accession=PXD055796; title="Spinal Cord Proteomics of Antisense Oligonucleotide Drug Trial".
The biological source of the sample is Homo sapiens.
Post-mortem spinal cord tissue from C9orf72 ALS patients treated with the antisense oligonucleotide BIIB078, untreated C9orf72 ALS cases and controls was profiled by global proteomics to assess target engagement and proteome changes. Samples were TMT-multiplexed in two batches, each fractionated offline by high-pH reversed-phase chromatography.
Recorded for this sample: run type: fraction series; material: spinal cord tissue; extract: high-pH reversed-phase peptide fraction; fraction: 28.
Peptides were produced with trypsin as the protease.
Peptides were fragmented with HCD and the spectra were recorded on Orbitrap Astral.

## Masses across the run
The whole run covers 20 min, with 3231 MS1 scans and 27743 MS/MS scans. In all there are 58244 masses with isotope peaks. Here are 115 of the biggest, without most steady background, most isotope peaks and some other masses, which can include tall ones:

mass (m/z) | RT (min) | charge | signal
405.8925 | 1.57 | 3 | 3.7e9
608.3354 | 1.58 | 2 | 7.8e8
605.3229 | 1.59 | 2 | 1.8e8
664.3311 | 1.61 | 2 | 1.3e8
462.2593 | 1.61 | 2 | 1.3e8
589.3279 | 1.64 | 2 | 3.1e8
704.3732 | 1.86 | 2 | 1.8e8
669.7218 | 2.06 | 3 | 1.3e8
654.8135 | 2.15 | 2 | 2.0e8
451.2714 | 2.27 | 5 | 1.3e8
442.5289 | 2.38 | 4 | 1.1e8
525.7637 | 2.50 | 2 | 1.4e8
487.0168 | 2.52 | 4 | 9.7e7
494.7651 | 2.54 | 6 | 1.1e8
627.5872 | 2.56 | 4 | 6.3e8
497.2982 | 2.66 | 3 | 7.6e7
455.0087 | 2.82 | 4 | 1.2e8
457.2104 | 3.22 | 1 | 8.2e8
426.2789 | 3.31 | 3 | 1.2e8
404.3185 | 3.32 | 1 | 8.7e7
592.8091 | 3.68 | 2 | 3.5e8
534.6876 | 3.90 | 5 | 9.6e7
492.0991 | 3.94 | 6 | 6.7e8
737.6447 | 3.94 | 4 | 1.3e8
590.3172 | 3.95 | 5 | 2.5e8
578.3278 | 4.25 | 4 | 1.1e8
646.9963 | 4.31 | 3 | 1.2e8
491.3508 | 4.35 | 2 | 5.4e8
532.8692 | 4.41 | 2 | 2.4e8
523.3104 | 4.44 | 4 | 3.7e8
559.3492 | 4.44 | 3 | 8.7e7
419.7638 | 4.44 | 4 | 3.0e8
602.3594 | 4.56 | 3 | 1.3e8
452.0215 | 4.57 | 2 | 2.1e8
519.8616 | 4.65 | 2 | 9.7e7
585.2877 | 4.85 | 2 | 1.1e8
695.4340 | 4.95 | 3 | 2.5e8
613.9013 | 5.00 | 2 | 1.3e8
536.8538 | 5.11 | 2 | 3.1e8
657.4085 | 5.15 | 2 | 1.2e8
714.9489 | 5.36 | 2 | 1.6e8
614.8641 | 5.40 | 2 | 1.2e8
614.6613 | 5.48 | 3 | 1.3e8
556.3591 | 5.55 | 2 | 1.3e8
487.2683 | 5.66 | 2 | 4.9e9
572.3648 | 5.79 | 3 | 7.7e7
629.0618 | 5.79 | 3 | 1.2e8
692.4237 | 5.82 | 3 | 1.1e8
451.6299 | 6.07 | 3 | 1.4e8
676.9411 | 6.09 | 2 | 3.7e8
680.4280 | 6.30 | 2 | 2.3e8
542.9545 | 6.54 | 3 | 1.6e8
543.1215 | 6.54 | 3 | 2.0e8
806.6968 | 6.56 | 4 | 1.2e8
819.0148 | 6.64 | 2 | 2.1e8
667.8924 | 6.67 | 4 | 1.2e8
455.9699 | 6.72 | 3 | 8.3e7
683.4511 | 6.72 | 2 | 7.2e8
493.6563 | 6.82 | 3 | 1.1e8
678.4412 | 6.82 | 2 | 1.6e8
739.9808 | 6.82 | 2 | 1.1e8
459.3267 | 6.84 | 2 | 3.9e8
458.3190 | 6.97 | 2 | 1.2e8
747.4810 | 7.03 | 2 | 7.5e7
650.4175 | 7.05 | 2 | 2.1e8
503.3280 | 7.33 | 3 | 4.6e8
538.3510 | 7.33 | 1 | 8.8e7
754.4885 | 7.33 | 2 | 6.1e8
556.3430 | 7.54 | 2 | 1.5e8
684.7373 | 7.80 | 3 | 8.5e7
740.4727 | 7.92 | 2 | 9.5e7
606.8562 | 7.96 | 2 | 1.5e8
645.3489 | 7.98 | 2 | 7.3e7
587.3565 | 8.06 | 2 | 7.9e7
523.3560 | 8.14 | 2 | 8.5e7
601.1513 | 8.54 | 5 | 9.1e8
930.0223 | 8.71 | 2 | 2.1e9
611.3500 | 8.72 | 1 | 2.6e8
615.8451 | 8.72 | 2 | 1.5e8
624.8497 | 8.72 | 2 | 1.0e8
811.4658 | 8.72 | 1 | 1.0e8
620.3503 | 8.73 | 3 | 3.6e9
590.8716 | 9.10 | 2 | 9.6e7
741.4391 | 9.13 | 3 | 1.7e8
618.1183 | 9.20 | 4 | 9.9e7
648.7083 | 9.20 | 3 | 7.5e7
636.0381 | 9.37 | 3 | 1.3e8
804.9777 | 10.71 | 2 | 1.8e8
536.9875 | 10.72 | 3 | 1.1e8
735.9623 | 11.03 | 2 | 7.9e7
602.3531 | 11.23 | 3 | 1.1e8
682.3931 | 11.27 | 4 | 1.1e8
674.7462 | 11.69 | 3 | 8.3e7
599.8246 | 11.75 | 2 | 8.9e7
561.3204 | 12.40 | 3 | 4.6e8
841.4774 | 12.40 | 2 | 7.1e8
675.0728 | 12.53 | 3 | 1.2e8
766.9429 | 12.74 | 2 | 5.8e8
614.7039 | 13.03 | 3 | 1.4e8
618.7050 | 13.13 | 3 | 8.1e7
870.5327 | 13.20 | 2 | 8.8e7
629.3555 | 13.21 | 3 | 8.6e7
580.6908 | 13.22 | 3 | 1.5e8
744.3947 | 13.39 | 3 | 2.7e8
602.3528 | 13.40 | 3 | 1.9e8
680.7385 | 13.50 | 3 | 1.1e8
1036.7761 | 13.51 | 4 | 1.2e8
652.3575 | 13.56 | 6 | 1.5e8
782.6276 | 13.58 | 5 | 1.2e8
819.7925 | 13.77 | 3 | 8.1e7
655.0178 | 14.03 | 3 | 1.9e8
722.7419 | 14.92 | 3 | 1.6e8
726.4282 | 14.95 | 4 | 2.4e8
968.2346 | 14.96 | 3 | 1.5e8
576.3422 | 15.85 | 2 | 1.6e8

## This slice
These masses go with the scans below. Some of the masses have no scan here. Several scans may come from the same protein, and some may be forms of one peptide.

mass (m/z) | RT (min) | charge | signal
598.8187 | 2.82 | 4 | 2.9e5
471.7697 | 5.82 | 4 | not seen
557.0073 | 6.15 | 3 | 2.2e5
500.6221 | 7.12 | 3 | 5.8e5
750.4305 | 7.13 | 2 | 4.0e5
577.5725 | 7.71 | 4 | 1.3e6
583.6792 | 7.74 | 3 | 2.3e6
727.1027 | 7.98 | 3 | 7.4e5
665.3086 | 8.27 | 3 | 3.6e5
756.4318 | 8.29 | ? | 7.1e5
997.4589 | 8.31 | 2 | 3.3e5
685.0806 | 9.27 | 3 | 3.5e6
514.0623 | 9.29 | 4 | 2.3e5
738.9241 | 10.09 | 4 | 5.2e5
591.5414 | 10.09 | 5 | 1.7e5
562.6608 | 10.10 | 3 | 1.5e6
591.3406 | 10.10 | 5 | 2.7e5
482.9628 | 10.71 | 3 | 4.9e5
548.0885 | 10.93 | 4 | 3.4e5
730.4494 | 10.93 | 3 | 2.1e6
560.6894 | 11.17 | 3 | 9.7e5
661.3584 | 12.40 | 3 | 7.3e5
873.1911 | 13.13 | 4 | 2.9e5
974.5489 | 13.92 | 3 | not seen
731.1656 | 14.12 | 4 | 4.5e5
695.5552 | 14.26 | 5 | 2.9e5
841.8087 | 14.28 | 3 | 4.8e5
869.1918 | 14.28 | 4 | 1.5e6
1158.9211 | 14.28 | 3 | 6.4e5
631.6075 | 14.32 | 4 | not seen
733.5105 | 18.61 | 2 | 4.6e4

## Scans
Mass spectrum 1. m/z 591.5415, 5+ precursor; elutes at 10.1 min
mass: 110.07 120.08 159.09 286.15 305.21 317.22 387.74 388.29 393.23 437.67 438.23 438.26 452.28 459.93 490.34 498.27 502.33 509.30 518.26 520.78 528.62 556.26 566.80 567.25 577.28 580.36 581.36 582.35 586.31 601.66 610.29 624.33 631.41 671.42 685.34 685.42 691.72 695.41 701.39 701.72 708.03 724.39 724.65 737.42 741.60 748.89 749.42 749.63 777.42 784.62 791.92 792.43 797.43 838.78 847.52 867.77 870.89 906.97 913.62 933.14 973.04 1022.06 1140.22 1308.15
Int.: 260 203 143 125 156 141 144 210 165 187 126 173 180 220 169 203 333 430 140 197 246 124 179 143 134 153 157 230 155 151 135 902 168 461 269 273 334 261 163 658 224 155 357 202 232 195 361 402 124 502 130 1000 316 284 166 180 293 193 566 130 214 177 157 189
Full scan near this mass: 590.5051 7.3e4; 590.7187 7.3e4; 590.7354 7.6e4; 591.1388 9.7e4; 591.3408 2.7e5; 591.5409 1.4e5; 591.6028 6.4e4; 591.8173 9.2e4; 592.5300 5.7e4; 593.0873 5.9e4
Annotation: no ion series assigned
Peptide matches: no peptide assigned

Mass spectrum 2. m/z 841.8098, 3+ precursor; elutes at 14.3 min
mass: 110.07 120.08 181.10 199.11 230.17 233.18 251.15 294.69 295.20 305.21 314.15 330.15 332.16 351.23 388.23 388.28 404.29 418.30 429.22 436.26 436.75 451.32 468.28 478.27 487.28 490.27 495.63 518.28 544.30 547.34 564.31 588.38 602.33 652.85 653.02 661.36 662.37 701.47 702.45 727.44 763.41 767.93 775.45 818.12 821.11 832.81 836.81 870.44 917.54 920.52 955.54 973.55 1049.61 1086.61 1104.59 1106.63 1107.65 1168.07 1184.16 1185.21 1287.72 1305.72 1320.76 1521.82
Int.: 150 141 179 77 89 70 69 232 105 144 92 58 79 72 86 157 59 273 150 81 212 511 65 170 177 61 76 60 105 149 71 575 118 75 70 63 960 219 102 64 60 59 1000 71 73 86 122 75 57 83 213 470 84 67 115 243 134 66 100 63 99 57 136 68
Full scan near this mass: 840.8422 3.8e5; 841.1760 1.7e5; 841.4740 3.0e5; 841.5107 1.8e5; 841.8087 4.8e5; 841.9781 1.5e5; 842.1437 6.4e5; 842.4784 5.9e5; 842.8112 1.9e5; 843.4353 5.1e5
Annotation: 451.32: y1 +K(tmtpro) | 588.38: y2 +H | 294.69: y2²⁺ | 701.47: y3 +L | 351.23: y3²⁺ | 468.28: y5²⁺ +SF | 1049.61: y6 +N | 1106.63: y7 +G | 1320.76: y9 +TL | 418.30: b1 +(tmtpro)-I | 547.34: b2 +E | 662.37: b3 +D | 775.45: b4 +L | 973.55: b6 +PT | 1104.59: b7 +M | 917.54: y5-H2O | 955.54: b6-H2O | 181.10: internal PT-H2O | 199.11: internal PT | 251.15: internal LH | 314.15: internal TMV-H2O | 330.15: internal PTM | 332.16: internal TMV | 429.22: internal PTMV | 110.07: H immonium | 120.08: F immonium | 305.21: cleaved tag
Peptide matches:
1) (tmtpro)-IEDLPTMVTLGNSFLHK(tmtpro)	99%

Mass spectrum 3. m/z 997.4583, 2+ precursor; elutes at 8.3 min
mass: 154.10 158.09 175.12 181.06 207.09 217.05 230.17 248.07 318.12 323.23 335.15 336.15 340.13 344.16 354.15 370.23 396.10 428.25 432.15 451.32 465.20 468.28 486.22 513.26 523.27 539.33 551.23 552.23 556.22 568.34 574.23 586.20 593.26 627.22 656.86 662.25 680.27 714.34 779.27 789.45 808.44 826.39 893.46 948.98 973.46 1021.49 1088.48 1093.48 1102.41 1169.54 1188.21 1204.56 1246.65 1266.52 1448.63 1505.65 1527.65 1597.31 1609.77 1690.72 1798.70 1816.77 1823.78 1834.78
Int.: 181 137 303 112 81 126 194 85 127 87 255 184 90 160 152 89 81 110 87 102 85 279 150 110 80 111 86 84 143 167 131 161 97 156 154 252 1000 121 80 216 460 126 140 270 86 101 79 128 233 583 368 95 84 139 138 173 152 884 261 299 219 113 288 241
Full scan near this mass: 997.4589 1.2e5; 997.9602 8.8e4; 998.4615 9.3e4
Annotation: 175.12: y1 +R | 335.15: y2 +C(cam) | 551.23: y4 +SE | 680.27: y5 +E | 468.28: b1 +(tmtpro)-Y | 826.39: b4 +QDD | 973.46: b5 +F | 158.09: y1-NH3 | 318.12: y2-NH3 | 662.25: y5-H2O | 1266.52: y10-NH3 | 568.34: a2
Peptide matches:
1) (tmtpro)-YQDDFLLDESEC(cam)R	99%

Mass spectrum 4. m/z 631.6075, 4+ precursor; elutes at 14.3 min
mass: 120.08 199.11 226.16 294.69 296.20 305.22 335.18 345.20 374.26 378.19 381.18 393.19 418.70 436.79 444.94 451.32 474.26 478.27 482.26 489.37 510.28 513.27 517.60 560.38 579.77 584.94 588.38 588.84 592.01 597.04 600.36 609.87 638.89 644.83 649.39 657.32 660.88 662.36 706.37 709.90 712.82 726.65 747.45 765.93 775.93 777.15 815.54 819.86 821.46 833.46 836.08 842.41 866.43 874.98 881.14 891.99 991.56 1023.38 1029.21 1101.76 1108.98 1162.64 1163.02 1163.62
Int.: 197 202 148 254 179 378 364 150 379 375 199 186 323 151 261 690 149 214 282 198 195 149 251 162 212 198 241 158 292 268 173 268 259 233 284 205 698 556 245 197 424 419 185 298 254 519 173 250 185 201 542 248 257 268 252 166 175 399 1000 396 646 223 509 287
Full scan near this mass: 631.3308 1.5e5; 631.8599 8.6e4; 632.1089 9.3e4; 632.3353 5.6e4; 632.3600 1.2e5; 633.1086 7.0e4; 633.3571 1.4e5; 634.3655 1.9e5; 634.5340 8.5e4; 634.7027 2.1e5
Same neutral mass as scan 2, at another charge and at about the same time. The peaks in common include scan 2's b3, y2 and y2²⁺.
Annotation: 588.38: y2 +HK(tmtpro) | 294.69: y2²⁺ | 660.88: y9²⁺ | 775.93: y11²⁺ +MV | 874.98: y13²⁺ +PT | 662.36: b3 +(tmtpro)-IED | 120.08: F immonium
Peptide matches:
1) (tmtpro)-IEDLPTMVTLGNSFLHK(tmtpro)	90%

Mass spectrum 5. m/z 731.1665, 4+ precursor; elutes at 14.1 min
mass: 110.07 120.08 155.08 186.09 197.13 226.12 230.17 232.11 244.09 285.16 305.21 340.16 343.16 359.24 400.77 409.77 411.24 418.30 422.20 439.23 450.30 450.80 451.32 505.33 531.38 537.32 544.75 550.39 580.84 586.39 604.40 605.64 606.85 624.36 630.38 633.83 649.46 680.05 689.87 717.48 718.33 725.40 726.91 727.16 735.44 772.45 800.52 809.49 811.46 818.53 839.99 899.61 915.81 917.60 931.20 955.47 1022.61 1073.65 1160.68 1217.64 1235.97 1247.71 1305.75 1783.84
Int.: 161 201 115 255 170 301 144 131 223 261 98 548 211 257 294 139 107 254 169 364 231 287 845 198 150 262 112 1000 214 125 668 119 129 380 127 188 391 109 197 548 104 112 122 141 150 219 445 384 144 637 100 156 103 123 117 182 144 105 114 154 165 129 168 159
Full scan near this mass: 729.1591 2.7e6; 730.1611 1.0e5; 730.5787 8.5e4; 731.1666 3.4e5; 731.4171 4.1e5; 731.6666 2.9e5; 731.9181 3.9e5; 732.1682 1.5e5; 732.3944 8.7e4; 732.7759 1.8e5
Annotation: 451.32: y1 +K(tmtpro) | 550.39: y2 +V | 649.46: y3 +V | 809.49: y4 +C(cam) | 1022.61: y6 +NV | 1247.71: y9 +PGA | 624.36: y9²⁺ | 689.87: y10²⁺ +M | 418.30: b1 +(tmtpro)-L | 505.33: b2 +S | 604.40: b3 +V | 717.48: b4 +L | 818.53: b5 +T | 917.60: b6 +V | 1160.68: b8 +QD | 586.39: b3-H2O | 800.52: b5-H2O | 726.91: parent-NH3⁴⁺ | 155.08: internal PG | 186.09: internal GQ | 226.12: internal PGA | 244.09: internal QD | 285.16: internal VGQ | 340.16: internal PGAN | 343.16: internal VQD | 439.23: internal PGANV | 305.21: cleaved tag | 727.16: parent-NH3⁴⁺ M+1
Peptide matches:
1) (tmtpro)-LSVLTVQDVGQVMPGANVC(cam)VVK(tmtpro)	99%

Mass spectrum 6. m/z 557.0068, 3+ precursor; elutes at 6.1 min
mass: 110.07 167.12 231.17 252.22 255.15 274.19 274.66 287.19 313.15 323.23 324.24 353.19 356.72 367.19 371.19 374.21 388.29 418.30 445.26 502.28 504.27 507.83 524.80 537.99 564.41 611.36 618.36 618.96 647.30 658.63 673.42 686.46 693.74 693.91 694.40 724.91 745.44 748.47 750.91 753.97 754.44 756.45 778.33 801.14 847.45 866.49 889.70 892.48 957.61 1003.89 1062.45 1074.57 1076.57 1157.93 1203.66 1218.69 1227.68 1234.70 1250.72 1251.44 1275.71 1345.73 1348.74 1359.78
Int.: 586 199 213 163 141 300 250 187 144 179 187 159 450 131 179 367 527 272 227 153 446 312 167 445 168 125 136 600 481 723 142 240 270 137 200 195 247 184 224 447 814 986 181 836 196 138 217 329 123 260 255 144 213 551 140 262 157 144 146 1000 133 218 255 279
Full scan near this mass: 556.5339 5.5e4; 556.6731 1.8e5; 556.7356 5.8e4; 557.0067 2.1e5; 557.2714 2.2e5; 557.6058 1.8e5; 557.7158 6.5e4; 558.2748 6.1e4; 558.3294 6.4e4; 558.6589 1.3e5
Annotation: no ion series assigned
Peptide matches: unidentified

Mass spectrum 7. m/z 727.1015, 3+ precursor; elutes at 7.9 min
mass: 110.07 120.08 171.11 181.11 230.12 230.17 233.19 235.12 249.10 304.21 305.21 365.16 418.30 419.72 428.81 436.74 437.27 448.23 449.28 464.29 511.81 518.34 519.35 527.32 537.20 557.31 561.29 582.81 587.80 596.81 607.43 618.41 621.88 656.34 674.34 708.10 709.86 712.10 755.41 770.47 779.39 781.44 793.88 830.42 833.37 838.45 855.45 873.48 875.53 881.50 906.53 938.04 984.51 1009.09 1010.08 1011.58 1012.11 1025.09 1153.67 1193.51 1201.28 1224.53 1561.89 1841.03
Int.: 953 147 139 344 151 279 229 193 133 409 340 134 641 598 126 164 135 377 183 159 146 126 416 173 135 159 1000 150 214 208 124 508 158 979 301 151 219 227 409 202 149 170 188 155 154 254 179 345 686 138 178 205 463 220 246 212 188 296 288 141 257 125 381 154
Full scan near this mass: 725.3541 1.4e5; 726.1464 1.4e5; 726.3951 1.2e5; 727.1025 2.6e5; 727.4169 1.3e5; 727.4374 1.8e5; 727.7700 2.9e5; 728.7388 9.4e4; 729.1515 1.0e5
Annotation: 607.43: y2 +K(tmtpro)R | 304.21: y2²⁺ | 906.53: y5 +SPD | 1561.89: y12 | 781.44: y12²⁺ | 881.50: y14²⁺ +TV | 418.30: b1 +(tmtpro)-L | 519.35: b2 +T | 618.41: b3 +V | 305.21: cleaved tag
Peptide matches:
1) (tmtpro)-LTVPTGLSVTSPDK(tmtpro)R	90%

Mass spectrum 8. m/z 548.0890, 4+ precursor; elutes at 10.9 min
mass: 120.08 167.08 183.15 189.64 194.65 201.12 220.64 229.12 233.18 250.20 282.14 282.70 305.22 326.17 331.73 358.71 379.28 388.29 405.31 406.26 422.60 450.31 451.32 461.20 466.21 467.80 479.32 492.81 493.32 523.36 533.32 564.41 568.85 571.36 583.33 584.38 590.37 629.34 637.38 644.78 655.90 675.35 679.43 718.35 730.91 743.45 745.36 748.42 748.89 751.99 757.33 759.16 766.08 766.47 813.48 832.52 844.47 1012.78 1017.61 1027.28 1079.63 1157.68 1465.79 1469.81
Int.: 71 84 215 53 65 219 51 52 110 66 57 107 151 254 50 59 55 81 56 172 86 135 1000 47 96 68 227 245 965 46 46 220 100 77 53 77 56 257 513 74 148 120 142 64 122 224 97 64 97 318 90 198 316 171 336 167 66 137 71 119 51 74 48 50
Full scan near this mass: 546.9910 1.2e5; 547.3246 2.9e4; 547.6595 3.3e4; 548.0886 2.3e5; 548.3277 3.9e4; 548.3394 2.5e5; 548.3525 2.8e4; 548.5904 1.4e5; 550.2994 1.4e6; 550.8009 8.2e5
Annotation: 451.32: y1 +K(tmtpro) | 564.41: y2 +L | 282.70: y2²⁺ | 679.43: y3 +D | 766.47: y4 +S | 406.26: b1 +(tmtpro)-T | 493.32: b3²⁺ +FK(tmtpro) | 655.90: b6²⁺ +PID | 813.48: b9²⁺ +LSD | 326.17: internal PID | 120.08: F immonium
Peptide matches:
1) (tmtpro)-TFK(tmtpro)PIDLSDLK(tmtpro)	99%

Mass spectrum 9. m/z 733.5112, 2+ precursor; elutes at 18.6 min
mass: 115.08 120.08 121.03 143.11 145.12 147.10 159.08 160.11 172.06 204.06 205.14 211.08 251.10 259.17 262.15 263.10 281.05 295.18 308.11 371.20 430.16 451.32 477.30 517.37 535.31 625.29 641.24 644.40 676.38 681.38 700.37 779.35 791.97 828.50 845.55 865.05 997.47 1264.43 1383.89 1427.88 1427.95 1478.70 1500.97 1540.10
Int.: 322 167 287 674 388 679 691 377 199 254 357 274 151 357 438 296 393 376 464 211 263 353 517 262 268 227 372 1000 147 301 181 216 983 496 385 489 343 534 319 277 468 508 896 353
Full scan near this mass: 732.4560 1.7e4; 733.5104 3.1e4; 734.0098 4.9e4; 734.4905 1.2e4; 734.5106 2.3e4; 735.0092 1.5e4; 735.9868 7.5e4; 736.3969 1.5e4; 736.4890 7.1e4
Annotation: no ion series assigned
Peptide matches: unknown

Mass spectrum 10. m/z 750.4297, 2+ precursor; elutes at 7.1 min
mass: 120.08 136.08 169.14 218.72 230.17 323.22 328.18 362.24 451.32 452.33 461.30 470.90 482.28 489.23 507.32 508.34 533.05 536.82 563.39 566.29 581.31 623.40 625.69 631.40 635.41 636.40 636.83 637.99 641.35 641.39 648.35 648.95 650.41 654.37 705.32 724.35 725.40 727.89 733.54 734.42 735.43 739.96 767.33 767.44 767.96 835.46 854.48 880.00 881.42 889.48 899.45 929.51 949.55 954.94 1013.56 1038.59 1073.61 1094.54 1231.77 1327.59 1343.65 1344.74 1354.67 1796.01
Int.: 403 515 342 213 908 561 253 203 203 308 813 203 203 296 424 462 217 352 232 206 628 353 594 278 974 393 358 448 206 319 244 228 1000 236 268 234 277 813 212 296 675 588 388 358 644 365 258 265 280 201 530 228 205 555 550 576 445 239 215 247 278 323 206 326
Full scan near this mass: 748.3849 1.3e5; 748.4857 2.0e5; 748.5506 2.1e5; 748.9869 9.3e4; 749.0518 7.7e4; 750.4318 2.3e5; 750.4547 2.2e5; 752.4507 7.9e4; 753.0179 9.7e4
Annotation: 451.32: y1 +K(tmtpro) | 635.41: y3 +PS | 362.24: b1 +(tmtpro)-G | 461.30: b2 +V | 734.42: b4 +WS | 835.46: y5-H2O
Peptide matches:
1) (tmtpro)-GVWSMPSK(tmtpro)	90%

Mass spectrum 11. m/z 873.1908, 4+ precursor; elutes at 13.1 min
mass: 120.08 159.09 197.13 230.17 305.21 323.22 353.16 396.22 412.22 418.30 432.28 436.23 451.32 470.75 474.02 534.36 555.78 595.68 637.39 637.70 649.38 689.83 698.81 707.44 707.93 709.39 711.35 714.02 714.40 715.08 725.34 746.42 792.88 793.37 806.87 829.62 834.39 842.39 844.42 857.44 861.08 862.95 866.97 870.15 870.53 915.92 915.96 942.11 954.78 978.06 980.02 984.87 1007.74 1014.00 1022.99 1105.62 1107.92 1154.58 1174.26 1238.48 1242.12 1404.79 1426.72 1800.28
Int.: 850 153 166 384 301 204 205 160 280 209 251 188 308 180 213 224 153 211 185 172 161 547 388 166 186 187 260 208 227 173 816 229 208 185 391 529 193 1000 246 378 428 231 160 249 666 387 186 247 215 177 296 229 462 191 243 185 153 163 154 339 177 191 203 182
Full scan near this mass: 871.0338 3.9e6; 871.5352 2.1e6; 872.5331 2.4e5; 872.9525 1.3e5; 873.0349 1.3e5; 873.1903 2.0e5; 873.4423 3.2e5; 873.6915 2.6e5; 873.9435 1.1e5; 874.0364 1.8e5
Annotation: 451.32: y1 +K(tmtpro) | 689.83: b11²⁺ | 725.34: b12²⁺ +A | 806.87: b13²⁺ +Y | 842.39: b14²⁺ +A | 915.92: b15²⁺ +F | 1022.99: b17²⁺ +LT | 534.36: y2-CH4SO | 649.38: y3-CH4SO | 412.22: y4-H2O²⁺ | 353.16: internal HGSA | 120.08: F immonium | 305.21: cleaved tag
Peptide matches:
1) (tmtpro)-GYGLC(cam)HGSAGNAYAFLTLYNLTQDM(ox)K(tmtpro)	90%

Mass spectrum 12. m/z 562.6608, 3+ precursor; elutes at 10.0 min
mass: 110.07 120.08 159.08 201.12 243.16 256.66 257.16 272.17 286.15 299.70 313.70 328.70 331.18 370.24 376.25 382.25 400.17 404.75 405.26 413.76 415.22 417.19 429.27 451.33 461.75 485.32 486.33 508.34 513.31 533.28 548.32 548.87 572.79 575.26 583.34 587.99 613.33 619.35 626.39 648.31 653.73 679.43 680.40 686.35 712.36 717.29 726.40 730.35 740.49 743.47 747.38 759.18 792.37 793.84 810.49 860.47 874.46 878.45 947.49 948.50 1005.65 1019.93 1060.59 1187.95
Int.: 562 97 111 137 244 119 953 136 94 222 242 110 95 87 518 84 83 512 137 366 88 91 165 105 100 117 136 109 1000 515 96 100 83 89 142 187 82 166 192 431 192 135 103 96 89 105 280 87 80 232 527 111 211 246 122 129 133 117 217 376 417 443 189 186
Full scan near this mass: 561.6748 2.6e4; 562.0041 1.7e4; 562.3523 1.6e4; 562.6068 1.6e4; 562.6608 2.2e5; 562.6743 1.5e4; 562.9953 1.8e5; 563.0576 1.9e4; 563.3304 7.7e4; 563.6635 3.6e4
Annotation: 533.28: y4 | 648.31: y5 +D | 747.38: y6 +V | 860.47: y7 +L | 947.49: y8 +S | 1060.59: y9 +L | 376.25: b1 +(tmtpro)-A | 513.31: b2 +H | 257.16: b2²⁺ | 626.39: b3 +L | 313.70: b3²⁺ | 370.24: b4²⁺ +L | 413.76: b5²⁺ +S | 286.15: y2-NH3 | 417.19: y3-NH3 | 730.35: y6-NH3 | 404.75: b5-H2O²⁺ | 485.32: a2 | 201.12: internal LS | 415.22: internal SLVD | 110.07: H immonium
Peptide matches:
1) (tmtpro)-AHLLSLVDVMQR	99%

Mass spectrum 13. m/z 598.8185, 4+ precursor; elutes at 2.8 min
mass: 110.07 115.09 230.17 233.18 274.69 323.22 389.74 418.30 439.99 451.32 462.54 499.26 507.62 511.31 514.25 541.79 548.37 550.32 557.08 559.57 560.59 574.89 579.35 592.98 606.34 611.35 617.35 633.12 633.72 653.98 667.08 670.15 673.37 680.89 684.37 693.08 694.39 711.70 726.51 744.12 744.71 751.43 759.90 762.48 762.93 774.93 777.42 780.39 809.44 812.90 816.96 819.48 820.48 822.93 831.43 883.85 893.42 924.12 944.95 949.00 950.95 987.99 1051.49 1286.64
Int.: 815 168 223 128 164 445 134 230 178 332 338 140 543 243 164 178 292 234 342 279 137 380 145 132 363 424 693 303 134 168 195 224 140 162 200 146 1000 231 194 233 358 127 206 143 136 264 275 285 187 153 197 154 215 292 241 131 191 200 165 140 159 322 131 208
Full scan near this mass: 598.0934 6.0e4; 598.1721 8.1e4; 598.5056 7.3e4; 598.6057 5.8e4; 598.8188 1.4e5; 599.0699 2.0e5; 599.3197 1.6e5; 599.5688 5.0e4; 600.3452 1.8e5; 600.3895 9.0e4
Annotation: 451.32: y1 +K(tmtpro) | 611.35: y2 +C(cam) | 987.99: y14²⁺ | 418.30: b1 +(tmtpro)-L | 617.35: b8²⁺ | 694.39: b10²⁺ +PG | 822.93: b12²⁺ +PC(cam) | 110.07: H immonium
Peptide matches:
1) (tmtpro)-LSTLTRPC(cam)PGPC(cam)HC(cam)K(tmtpro)	90%

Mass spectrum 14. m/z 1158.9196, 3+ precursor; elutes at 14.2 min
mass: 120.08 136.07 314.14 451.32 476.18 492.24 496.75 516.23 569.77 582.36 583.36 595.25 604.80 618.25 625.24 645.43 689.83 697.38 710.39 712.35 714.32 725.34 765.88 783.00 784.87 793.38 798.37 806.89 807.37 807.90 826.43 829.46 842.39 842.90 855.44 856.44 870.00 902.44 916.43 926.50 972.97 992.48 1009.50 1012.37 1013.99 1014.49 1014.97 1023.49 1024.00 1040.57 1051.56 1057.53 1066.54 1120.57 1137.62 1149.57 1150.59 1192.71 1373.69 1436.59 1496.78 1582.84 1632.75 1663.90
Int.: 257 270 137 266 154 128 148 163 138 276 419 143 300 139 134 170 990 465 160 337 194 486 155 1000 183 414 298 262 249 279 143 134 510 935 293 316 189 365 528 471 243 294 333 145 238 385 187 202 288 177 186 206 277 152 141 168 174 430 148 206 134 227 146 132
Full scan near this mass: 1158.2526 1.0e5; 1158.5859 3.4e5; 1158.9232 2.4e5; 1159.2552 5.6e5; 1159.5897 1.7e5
Annotation: 451.32: y1 +K(tmtpro) | 582.36: y2 +M | 697.38: y3 +D | 926.50: y5 +TQ | 855.44: b5 | 992.48: b6 +H | 496.75: b6²⁺ | 689.83: b11²⁺ | 725.34: b12²⁺ +A | 806.89: b13²⁺ +Y | 842.39: b14²⁺ +A | 798.37: b13-NH3²⁺ | 1013.99: b17-H2O²⁺ | 1014.49: b17-NH3²⁺ | 476.18: internal TQDM | 492.24: internal TLYN | 120.08: F immonium | 136.07: Y immonium | 583.36: y2 M+1 | 842.90: b14²⁺ M+1 | 856.44: b5 M+1
Peptide matches:
1) (tmtpro)-GYGLC(cam)HGSAGNAYAFLTLYNLTQDMK(tmtpro) selected as M+1	85%

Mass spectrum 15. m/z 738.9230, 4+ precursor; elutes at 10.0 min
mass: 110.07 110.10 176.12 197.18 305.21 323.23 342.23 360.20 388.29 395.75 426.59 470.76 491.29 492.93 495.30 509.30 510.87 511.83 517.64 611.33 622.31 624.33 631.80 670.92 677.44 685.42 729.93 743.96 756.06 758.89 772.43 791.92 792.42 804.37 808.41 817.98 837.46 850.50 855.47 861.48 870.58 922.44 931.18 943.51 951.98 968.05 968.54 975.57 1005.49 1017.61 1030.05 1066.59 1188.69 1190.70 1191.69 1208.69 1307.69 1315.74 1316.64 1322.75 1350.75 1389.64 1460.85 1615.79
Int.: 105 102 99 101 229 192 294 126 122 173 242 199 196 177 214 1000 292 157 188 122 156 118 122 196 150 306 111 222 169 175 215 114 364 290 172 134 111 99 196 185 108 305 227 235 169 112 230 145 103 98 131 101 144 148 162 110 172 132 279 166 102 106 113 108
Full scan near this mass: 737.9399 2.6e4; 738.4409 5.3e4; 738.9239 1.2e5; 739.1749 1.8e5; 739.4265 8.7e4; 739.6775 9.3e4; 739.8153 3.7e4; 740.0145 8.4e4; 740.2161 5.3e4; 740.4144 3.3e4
Annotation: 1017.61: y6 | 792.42: y11²⁺ | 509.30: b2 +(tmtpro)-FG | 624.33: b3 +D | 850.50: b5 +LI | 685.42: b7²⁺ +SK(tmtpro) | 817.98: b10²⁺ +PPA | 968.54: b12²⁺ +WD | 491.29: b2-H2O | 305.21: cleaved tag
Peptide matches:
1) (tmtpro)-FGDLISK(tmtpro)PPAWDPEK(tmtpro)PSR	90%

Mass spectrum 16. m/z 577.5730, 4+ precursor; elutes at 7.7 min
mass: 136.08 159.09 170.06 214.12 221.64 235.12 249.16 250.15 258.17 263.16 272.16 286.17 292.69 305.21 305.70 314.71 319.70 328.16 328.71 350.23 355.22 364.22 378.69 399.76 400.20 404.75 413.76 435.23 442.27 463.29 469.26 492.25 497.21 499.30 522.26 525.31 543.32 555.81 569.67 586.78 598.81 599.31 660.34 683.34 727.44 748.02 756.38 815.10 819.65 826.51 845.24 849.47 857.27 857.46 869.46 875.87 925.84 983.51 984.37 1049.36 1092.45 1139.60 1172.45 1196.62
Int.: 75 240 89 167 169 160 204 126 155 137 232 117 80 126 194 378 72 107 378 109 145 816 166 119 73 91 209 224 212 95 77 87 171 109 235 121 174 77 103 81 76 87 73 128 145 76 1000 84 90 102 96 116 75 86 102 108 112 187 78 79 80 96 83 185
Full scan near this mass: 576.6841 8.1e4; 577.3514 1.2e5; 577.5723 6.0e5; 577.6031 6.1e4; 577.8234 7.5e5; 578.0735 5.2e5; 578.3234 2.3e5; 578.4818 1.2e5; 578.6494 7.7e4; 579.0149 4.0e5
Annotation: 435.23: y3 +PYR | 522.26: y4 +S | 756.38: y6 +PH | 378.69: y6²⁺ | 869.46: y7 +I | 983.51: y8 +N | 492.25: y8²⁺ | 1139.60: y10 +GV | 1196.62: y11 +G | 598.81: y11²⁺ | 442.27: b1 +(tmtpro)-H | 221.64: b1²⁺ | 543.32: b2 +T | 272.16: b2²⁺ | 328.71: b3²⁺ +I | 727.44: b4 +A | 364.22: b4²⁺ | 826.51: b5 +V | 413.76: b5²⁺ | 463.29: b6²⁺ +V | 683.34: y12-NH3²⁺ | 525.31: b2-H2O | 263.16: b2-H2O²⁺ | 319.70: b3-H2O²⁺ | 355.22: b4-H2O²⁺ | 404.75: b5-H2O²⁺ | 214.12: internal VN | 235.12: internal PH | 328.16: internal GGVN | 400.20: internal VWGG | 136.08: Y immonium | 159.09: W immonium | 305.21: cleaved tag | 599.31: y11²⁺ M+1
Peptide matches:
1) (tmtpro)-HTIAVVWGGVNIPHSPYR	99%

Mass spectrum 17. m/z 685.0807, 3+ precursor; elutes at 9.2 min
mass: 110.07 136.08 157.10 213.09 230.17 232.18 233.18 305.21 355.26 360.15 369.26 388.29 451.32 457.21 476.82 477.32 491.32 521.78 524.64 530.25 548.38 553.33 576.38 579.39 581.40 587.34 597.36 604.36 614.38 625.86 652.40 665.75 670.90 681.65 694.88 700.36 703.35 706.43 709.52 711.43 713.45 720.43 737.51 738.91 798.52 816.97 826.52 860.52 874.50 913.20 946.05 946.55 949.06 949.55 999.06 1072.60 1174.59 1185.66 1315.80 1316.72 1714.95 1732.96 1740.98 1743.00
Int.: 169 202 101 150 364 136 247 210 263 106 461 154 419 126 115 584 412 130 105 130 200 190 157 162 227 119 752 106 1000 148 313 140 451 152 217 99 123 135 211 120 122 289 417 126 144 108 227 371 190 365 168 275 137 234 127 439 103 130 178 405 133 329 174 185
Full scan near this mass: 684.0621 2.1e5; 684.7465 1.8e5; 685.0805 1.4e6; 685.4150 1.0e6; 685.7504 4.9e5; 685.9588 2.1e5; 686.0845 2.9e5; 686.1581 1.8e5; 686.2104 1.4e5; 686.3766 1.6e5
Annotation: 451.32: y1 +K(tmtpro) | 614.38: y2 +Y | 713.45: y3 +V | 860.52: y4 +F | 1072.60: y6 +PD | 1316.72: y8 +PF | 737.51: b1 +(tmtpro)-K(tmtpro) | 369.26: b1²⁺ | 491.32: b3²⁺ +PF | 597.36: b5²⁺ +PD | 670.90: b6²⁺ +F | 720.43: b7²⁺ +V | 711.43: b7-H2O²⁺ | 709.52: a1 | 213.09: internal PD | 360.15: internal FPD | 457.21: internal PFPD | 703.35: internal PFPDFV | 136.08: Y immonium | 305.21: cleaved tag
Peptide matches:
1) (tmtpro)-K(tmtpro)PFPDFVYK(tmtpro)	99%

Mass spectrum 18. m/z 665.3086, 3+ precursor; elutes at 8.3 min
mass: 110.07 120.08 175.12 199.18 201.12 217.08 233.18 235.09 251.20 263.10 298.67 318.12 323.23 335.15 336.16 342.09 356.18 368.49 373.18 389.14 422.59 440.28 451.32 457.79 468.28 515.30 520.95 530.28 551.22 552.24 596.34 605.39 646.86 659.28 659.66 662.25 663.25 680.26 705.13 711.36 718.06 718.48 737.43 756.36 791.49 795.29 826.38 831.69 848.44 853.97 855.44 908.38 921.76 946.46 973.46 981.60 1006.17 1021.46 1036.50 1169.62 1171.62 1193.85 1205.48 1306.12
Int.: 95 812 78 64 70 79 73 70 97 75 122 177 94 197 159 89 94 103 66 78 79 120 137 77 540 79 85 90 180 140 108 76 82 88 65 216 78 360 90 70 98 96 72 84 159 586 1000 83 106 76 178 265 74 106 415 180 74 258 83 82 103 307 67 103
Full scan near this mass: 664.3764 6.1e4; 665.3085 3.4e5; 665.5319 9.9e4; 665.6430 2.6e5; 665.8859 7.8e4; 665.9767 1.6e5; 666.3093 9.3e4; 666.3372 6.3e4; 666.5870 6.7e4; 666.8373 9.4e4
Same neutral mass as scan 3, at another charge and at about the same time. Recurring here: that scan's b1, b4, b5, y1, y2, y4 and y5.
Annotation: 175.12: y1 +R | 335.15: y2 +C(cam) | 551.22: y4 +SE | 680.26: y5 +E | 795.29: y6 +D | 908.38: y7 +L | 1021.46: y8 +L | 468.28: b1 +(tmtpro)-Y | 596.34: b2 +Q | 711.36: b3 +D | 826.38: b4 +D | 973.46: b5 +F | 318.12: y2-NH3 | 662.25: y5-H2O | 663.25: y5-NH3 | 389.14: y6-H2O²⁺ | 440.28: a1 | 217.08: internal ES | 263.10: internal DF | 120.08: F immonium
Peptide matches:
1) (tmtpro)-YQDDFLLDESEC(cam)R	99%

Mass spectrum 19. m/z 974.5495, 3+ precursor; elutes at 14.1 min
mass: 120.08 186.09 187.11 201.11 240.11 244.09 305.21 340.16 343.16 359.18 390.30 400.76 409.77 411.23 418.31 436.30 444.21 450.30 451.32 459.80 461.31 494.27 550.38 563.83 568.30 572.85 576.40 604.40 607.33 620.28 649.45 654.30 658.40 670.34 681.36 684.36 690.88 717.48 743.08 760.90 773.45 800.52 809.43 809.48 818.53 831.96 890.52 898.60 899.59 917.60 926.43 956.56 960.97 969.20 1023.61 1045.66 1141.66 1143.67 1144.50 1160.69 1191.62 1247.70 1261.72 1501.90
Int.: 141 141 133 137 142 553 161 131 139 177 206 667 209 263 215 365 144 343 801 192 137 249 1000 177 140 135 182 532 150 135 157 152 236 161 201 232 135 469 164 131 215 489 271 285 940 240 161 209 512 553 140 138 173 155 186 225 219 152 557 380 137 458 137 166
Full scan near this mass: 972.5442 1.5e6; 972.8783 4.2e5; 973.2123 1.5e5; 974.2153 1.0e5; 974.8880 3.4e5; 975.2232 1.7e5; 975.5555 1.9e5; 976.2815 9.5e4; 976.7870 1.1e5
Same neutral mass as scan 5, at another charge and at about the same time. Shared peaks include that scan's b5, b6, b8, y1, y2, y3, y4 and y9.
Annotation: 451.32: y1 +K(tmtpro) | 550.38: y2 +V | 649.45: y3 +V | 809.48: y4 +C(cam) | 1247.70: y9 | 831.96: y13²⁺ | 604.40: b3 +(tmtpro)-LSV | 717.48: b4 +L | 818.53: b5 +T | 917.60: b6 +V | 1045.66: b7 +Q | 1160.69: b8 +D | 681.36: y10-NH3²⁺ | 800.52: b5-H2O | 899.59: b6-H2O | 1143.67: b8-NH3 | 390.30: a1 | 576.40: a3 | 186.09: internal GQ | 187.11: internal SV | 244.09: internal QD | 340.16: internal PGAN | 343.16: internal VQD | 359.18: internal QVM | 444.21: internal TVQD | 305.21: cleaved tag
Peptide matches:
1) (tmtpro)-LSVLTVQDVGQVMPGANVC(cam)VVK(tmtpro)	99%

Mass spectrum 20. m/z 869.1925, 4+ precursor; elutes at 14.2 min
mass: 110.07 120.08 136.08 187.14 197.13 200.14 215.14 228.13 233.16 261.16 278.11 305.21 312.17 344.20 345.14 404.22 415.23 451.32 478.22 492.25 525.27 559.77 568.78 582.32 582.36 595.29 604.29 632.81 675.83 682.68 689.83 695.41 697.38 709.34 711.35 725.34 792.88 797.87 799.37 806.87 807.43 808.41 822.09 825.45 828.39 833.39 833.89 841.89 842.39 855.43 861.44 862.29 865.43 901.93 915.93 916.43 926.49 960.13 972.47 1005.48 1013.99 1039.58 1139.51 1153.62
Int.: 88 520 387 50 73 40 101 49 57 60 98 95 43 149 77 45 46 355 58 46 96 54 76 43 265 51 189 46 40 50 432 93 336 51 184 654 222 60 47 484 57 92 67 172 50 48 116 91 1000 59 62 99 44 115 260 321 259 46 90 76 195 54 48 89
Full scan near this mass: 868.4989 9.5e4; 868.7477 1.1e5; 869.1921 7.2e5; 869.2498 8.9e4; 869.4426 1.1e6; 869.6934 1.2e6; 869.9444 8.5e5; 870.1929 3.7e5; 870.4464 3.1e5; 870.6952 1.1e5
Compared with scan 11, the neutral mass is about 15.99 Da lighter. The peaks in common include scan 11's b11²⁺, b12²⁺, b13²⁺, b14²⁺, b15²⁺ and y1.
Annotation: 451.32: y1 +K(tmtpro) | 582.36: y2 +M | 697.38: y3 +D | 825.45: y4 +Q | 926.49: y5 +T | 1039.58: y6 +L | 1153.62: y7 +N | 582.32: b3 +(tmtpro)-GYG | 695.41: b4 +L | 855.43: b5 +C(cam) | 525.27: b7²⁺ +HG | 568.78: b8²⁺ +S | 604.29: b9²⁺ +A | 632.81: b10²⁺ +G | 689.83: b11²⁺ +N | 725.34: b12²⁺ +A | 806.87: b13²⁺ +Y | 842.39: b14²⁺ +A | 915.93: b15²⁺ +F | 972.47: b16²⁺ +L | 807.43: y4-H2O | 808.41: y4-NH3 | 404.22: y4-H2O²⁺ | 559.77: b8-H2O²⁺ | 595.29: b9-H2O²⁺ | 797.87: b13-H2O²⁺ | 833.39: b14-H2O²⁺ | 833.89: b14-NH3²⁺ | 1013.99: b17-H2O²⁺ | 187.14: internal LT-CO | 197.13: internal LT-H2O | 200.14: internal NL-CO | 215.14: internal LT | 228.13: internal NL | 233.16: internal FL-CO | 261.16: internal FL | 278.11: internal YN | 345.14: internal TQD | 492.25: internal TLYN | 110.07: H immonium | 120.08: F immonium | 136.08: Y immonium | 305.21: cleaved tag | 916.43: b15²⁺ M+1
Peptide matches:
1) (tmtpro)-GYGLC(cam)HGSAGNAYAFLTLYNLTQDMK(tmtpro)	99%

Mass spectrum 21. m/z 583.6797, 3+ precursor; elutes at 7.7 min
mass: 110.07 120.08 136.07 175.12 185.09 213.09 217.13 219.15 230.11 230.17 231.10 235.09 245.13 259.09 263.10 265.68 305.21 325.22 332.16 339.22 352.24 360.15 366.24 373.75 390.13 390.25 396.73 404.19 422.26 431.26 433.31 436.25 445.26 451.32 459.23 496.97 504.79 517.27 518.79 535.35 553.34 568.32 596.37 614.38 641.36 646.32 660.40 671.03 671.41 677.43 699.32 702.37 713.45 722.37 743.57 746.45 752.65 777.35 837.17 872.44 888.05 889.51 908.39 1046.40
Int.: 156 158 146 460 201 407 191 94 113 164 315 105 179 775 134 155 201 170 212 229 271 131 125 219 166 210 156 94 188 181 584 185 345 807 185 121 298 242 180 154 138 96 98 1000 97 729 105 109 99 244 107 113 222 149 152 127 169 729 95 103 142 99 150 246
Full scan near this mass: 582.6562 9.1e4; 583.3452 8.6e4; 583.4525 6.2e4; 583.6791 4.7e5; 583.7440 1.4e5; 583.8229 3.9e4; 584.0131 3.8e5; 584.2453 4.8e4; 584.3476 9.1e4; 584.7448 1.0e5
Against scan 17, the neutral mass is about 304.20 Da lighter. The peaks in common include that scan's y1, y2 and y3. Shifted by that mass, divided by the ion's charge: scan 17's b1 to 433.31, b3²⁺ to 339.22, b5²⁺ to 445.26, b6²⁺ to 518.79, b7²⁺ to 568.32.
Annotation: 451.32: y1 +K(tmtpro) | 614.38: y2 +Y | 713.45: y3 +V | 433.31: b1 +(tmtpro)-K | 265.68: b2²⁺ +P | 677.43: b3 +F | 339.22: b3²⁺ | 889.51: b5 +PD | 445.26: b5²⁺ | 518.79: b6²⁺ +F | 568.32: b7²⁺ +V | 596.37: y2-H2O | 660.40: b3-NH3 | 436.25: b5-H2O²⁺ | 360.15: internal FPD | 120.08: F immonium | 136.07: Y immonium | 305.21: cleaved tag
Peptide matches:
1) (tmtpro)-KPFPDFVYK(tmtpro)	75%

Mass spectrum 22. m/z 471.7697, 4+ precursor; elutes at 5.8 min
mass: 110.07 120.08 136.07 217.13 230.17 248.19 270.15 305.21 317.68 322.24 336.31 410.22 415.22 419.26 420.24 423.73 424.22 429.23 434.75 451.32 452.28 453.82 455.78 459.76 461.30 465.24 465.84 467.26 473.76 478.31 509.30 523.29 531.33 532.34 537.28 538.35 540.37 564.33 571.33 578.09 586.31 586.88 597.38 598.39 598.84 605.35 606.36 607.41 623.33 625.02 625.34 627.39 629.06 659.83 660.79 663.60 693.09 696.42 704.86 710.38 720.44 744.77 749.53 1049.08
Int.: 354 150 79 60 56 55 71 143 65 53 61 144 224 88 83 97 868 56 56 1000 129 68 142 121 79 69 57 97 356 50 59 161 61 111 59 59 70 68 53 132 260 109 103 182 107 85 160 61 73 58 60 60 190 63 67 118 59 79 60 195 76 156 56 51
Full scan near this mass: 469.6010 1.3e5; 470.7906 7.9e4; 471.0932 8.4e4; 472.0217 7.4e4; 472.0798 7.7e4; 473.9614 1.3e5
Annotation: 451.32: y1 +K(tmtpro) | 598.39: y2 +F | 420.24: y5²⁺ +GSP | 452.28: b1 +(tmtpro)-F | 710.38: b4 +NGS | 424.22: b5²⁺ +H | 473.76: b6²⁺ +V | 523.29: b7²⁺ +V | 415.22: b5-H2O²⁺ | 465.24: b6-NH3²⁺ | 586.31: b9-H2O²⁺ | 467.26: parent-H2O⁴⁺ | 110.07: H immonium | 120.08: F immonium | 305.21: cleaved tag
Peptide matches:
1) (tmtpro)-FNGSHVVGSPFK(tmtpro)	98%

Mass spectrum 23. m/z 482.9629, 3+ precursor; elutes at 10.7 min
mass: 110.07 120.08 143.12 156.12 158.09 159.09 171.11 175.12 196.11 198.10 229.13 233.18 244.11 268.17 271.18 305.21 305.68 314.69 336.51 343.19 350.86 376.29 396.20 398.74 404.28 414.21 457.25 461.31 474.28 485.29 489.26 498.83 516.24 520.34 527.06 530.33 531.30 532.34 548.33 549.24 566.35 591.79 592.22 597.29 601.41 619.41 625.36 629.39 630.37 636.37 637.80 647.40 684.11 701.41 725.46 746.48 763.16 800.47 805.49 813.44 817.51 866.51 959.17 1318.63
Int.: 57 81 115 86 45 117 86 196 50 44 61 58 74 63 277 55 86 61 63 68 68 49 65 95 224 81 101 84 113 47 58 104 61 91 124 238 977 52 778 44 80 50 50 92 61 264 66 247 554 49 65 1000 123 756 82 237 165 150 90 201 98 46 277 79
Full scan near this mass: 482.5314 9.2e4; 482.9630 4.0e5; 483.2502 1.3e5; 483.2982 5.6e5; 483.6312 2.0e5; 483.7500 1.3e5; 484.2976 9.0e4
Annotation: 175.12: y1 +R | 474.28: y3 +WI | 531.30: y4 +G | 630.37: y5 +V | 701.41: y6 +A | 800.47: y7 +V | 404.28: b1 +(tmtpro)-V | 461.31: b2 +G | 548.33: b3 +S | 647.40: b4 +V | 746.48: b5 +V | 817.51: b6 +A | 158.09: y1-NH3 | 271.18: y2-NH3 | 457.25: y3-NH3 | 229.13: y3-NH3²⁺ | 530.33: b3-H2O | 629.39: b4-H2O | 376.29: a1 | 520.34: a3 | 619.41: a4 | 143.12: internal VA-CO | 171.11: internal VA | 244.11: internal GW | 414.21: internal AVGW | 159.09: W immonium | 305.21: cleaved tag
Peptide matches:
1) (tmtpro)-VGSVVAVGWIR	99%

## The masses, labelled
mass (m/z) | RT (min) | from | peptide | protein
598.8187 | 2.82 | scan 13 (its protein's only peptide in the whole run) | (tmtpro)-LSTLTRPC(cam)PGPC(cam)HC(cam)K(tmtpro) | KIF1A (rests on one peptide)
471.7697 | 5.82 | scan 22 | (tmtpro)-FNGSHVVGSPFK(tmtpro) | FLNB
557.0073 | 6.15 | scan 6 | not assigned | -
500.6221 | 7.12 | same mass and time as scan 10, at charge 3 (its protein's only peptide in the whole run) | (tmtpro)-GVWSMPSK(tmtpro) | ABHD10 (rests on one peptide)
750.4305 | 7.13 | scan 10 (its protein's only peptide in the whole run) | (tmtpro)-GVWSMPSK(tmtpro) | ABHD10 (rests on one peptide)
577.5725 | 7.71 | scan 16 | (tmtpro)-HTIAVVWGGVNIPHSPYR | FLNB
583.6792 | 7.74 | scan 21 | (tmtpro)-KPFPDFVYK(tmtpro) (uncertain) | DPYSL2, if the peptide is right
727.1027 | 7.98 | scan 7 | (tmtpro)-LTVPTGLSVTSPDK(tmtpro)R | SLC4A3
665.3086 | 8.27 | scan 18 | (tmtpro)-YQDDFLLDESEC(cam)R | DCLK1
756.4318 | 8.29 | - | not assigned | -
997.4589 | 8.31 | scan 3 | (tmtpro)-YQDDFLLDESEC(cam)R | DCLK1
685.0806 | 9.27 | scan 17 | (tmtpro)-K(tmtpro)PFPDFVYK(tmtpro) | DPYSL2
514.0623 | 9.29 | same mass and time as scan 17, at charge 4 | (tmtpro)-K(tmtpro)PFPDFVYK(tmtpro) | DPYSL2
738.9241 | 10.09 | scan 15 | (tmtpro)-FGDLISK(tmtpro)PPAWDPEK(tmtpro)PSR | SLC4A3
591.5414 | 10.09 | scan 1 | not assigned | -
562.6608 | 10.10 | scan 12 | (tmtpro)-AHLLSLVDVMQR | VWF
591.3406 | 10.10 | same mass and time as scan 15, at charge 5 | (tmtpro)-FGDLISK(tmtpro)PPAWDPEK(tmtpro)PSR | SLC4A3
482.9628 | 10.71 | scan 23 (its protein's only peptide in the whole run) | (tmtpro)-VGSVVAVGWIR | SLC20A2 (rests on one peptide)
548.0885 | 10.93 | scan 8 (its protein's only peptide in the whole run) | (tmtpro)-TFK(tmtpro)PIDLSDLK(tmtpro) | MCRIP1 (rests on one peptide)
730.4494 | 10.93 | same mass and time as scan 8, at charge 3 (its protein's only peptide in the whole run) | (tmtpro)-TFK(tmtpro)PIDLSDLK(tmtpro) | MCRIP1 (rests on one peptide)
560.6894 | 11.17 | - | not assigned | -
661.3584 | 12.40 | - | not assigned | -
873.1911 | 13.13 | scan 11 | (tmtpro)-GYGLC(cam)HGSAGNAYAFLTLYNLTQDM(ox)K(tmtpro) | LANCL1
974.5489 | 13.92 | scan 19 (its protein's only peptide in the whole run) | (tmtpro)-LSVLTVQDVGQVMPGANVC(cam)VVK(tmtpro) | DIP2A (rests on one peptide)
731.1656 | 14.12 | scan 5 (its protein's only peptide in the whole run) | (tmtpro)-LSVLTVQDVGQVMPGANVC(cam)VVK(tmtpro) | DIP2A (rests on one peptide)
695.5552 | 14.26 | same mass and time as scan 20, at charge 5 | (tmtpro)-GYGLC(cam)HGSAGNAYAFLTLYNLTQDMK(tmtpro) | LANCL1
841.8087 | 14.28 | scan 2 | (tmtpro)-IEDLPTMVTLGNSFLHK(tmtpro) | VWF
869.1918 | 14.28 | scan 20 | (tmtpro)-GYGLC(cam)HGSAGNAYAFLTLYNLTQDMK(tmtpro) | LANCL1
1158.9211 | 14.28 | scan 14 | (tmtpro)-GYGLC(cam)HGSAGNAYAFLTLYNLTQDMK(tmtpro) selected as M+1 | LANCL1
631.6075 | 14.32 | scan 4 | (tmtpro)-IEDLPTMVTLGNSFLHK(tmtpro) | VWF
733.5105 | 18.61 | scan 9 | not assigned | -

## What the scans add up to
- Scans 2, 4 and 12: 2 peptides of von Willebrand factor (VWF, P04275). These scans cover residues 1752-1763 and 1854-1870 of its 2813 residues.
- Scans 7 and 15: 2 peptides of Anion exchange protein 3 (SLC4A3, P48751). These scans cover residues 47-64 and 954-968 of its 1232 residues.
- Scans 16 and 22: 2 peptides of Filamin-B (FLNB, O75369). These scans cover residues 716-733 and 2361-2372 of its 2602 residues.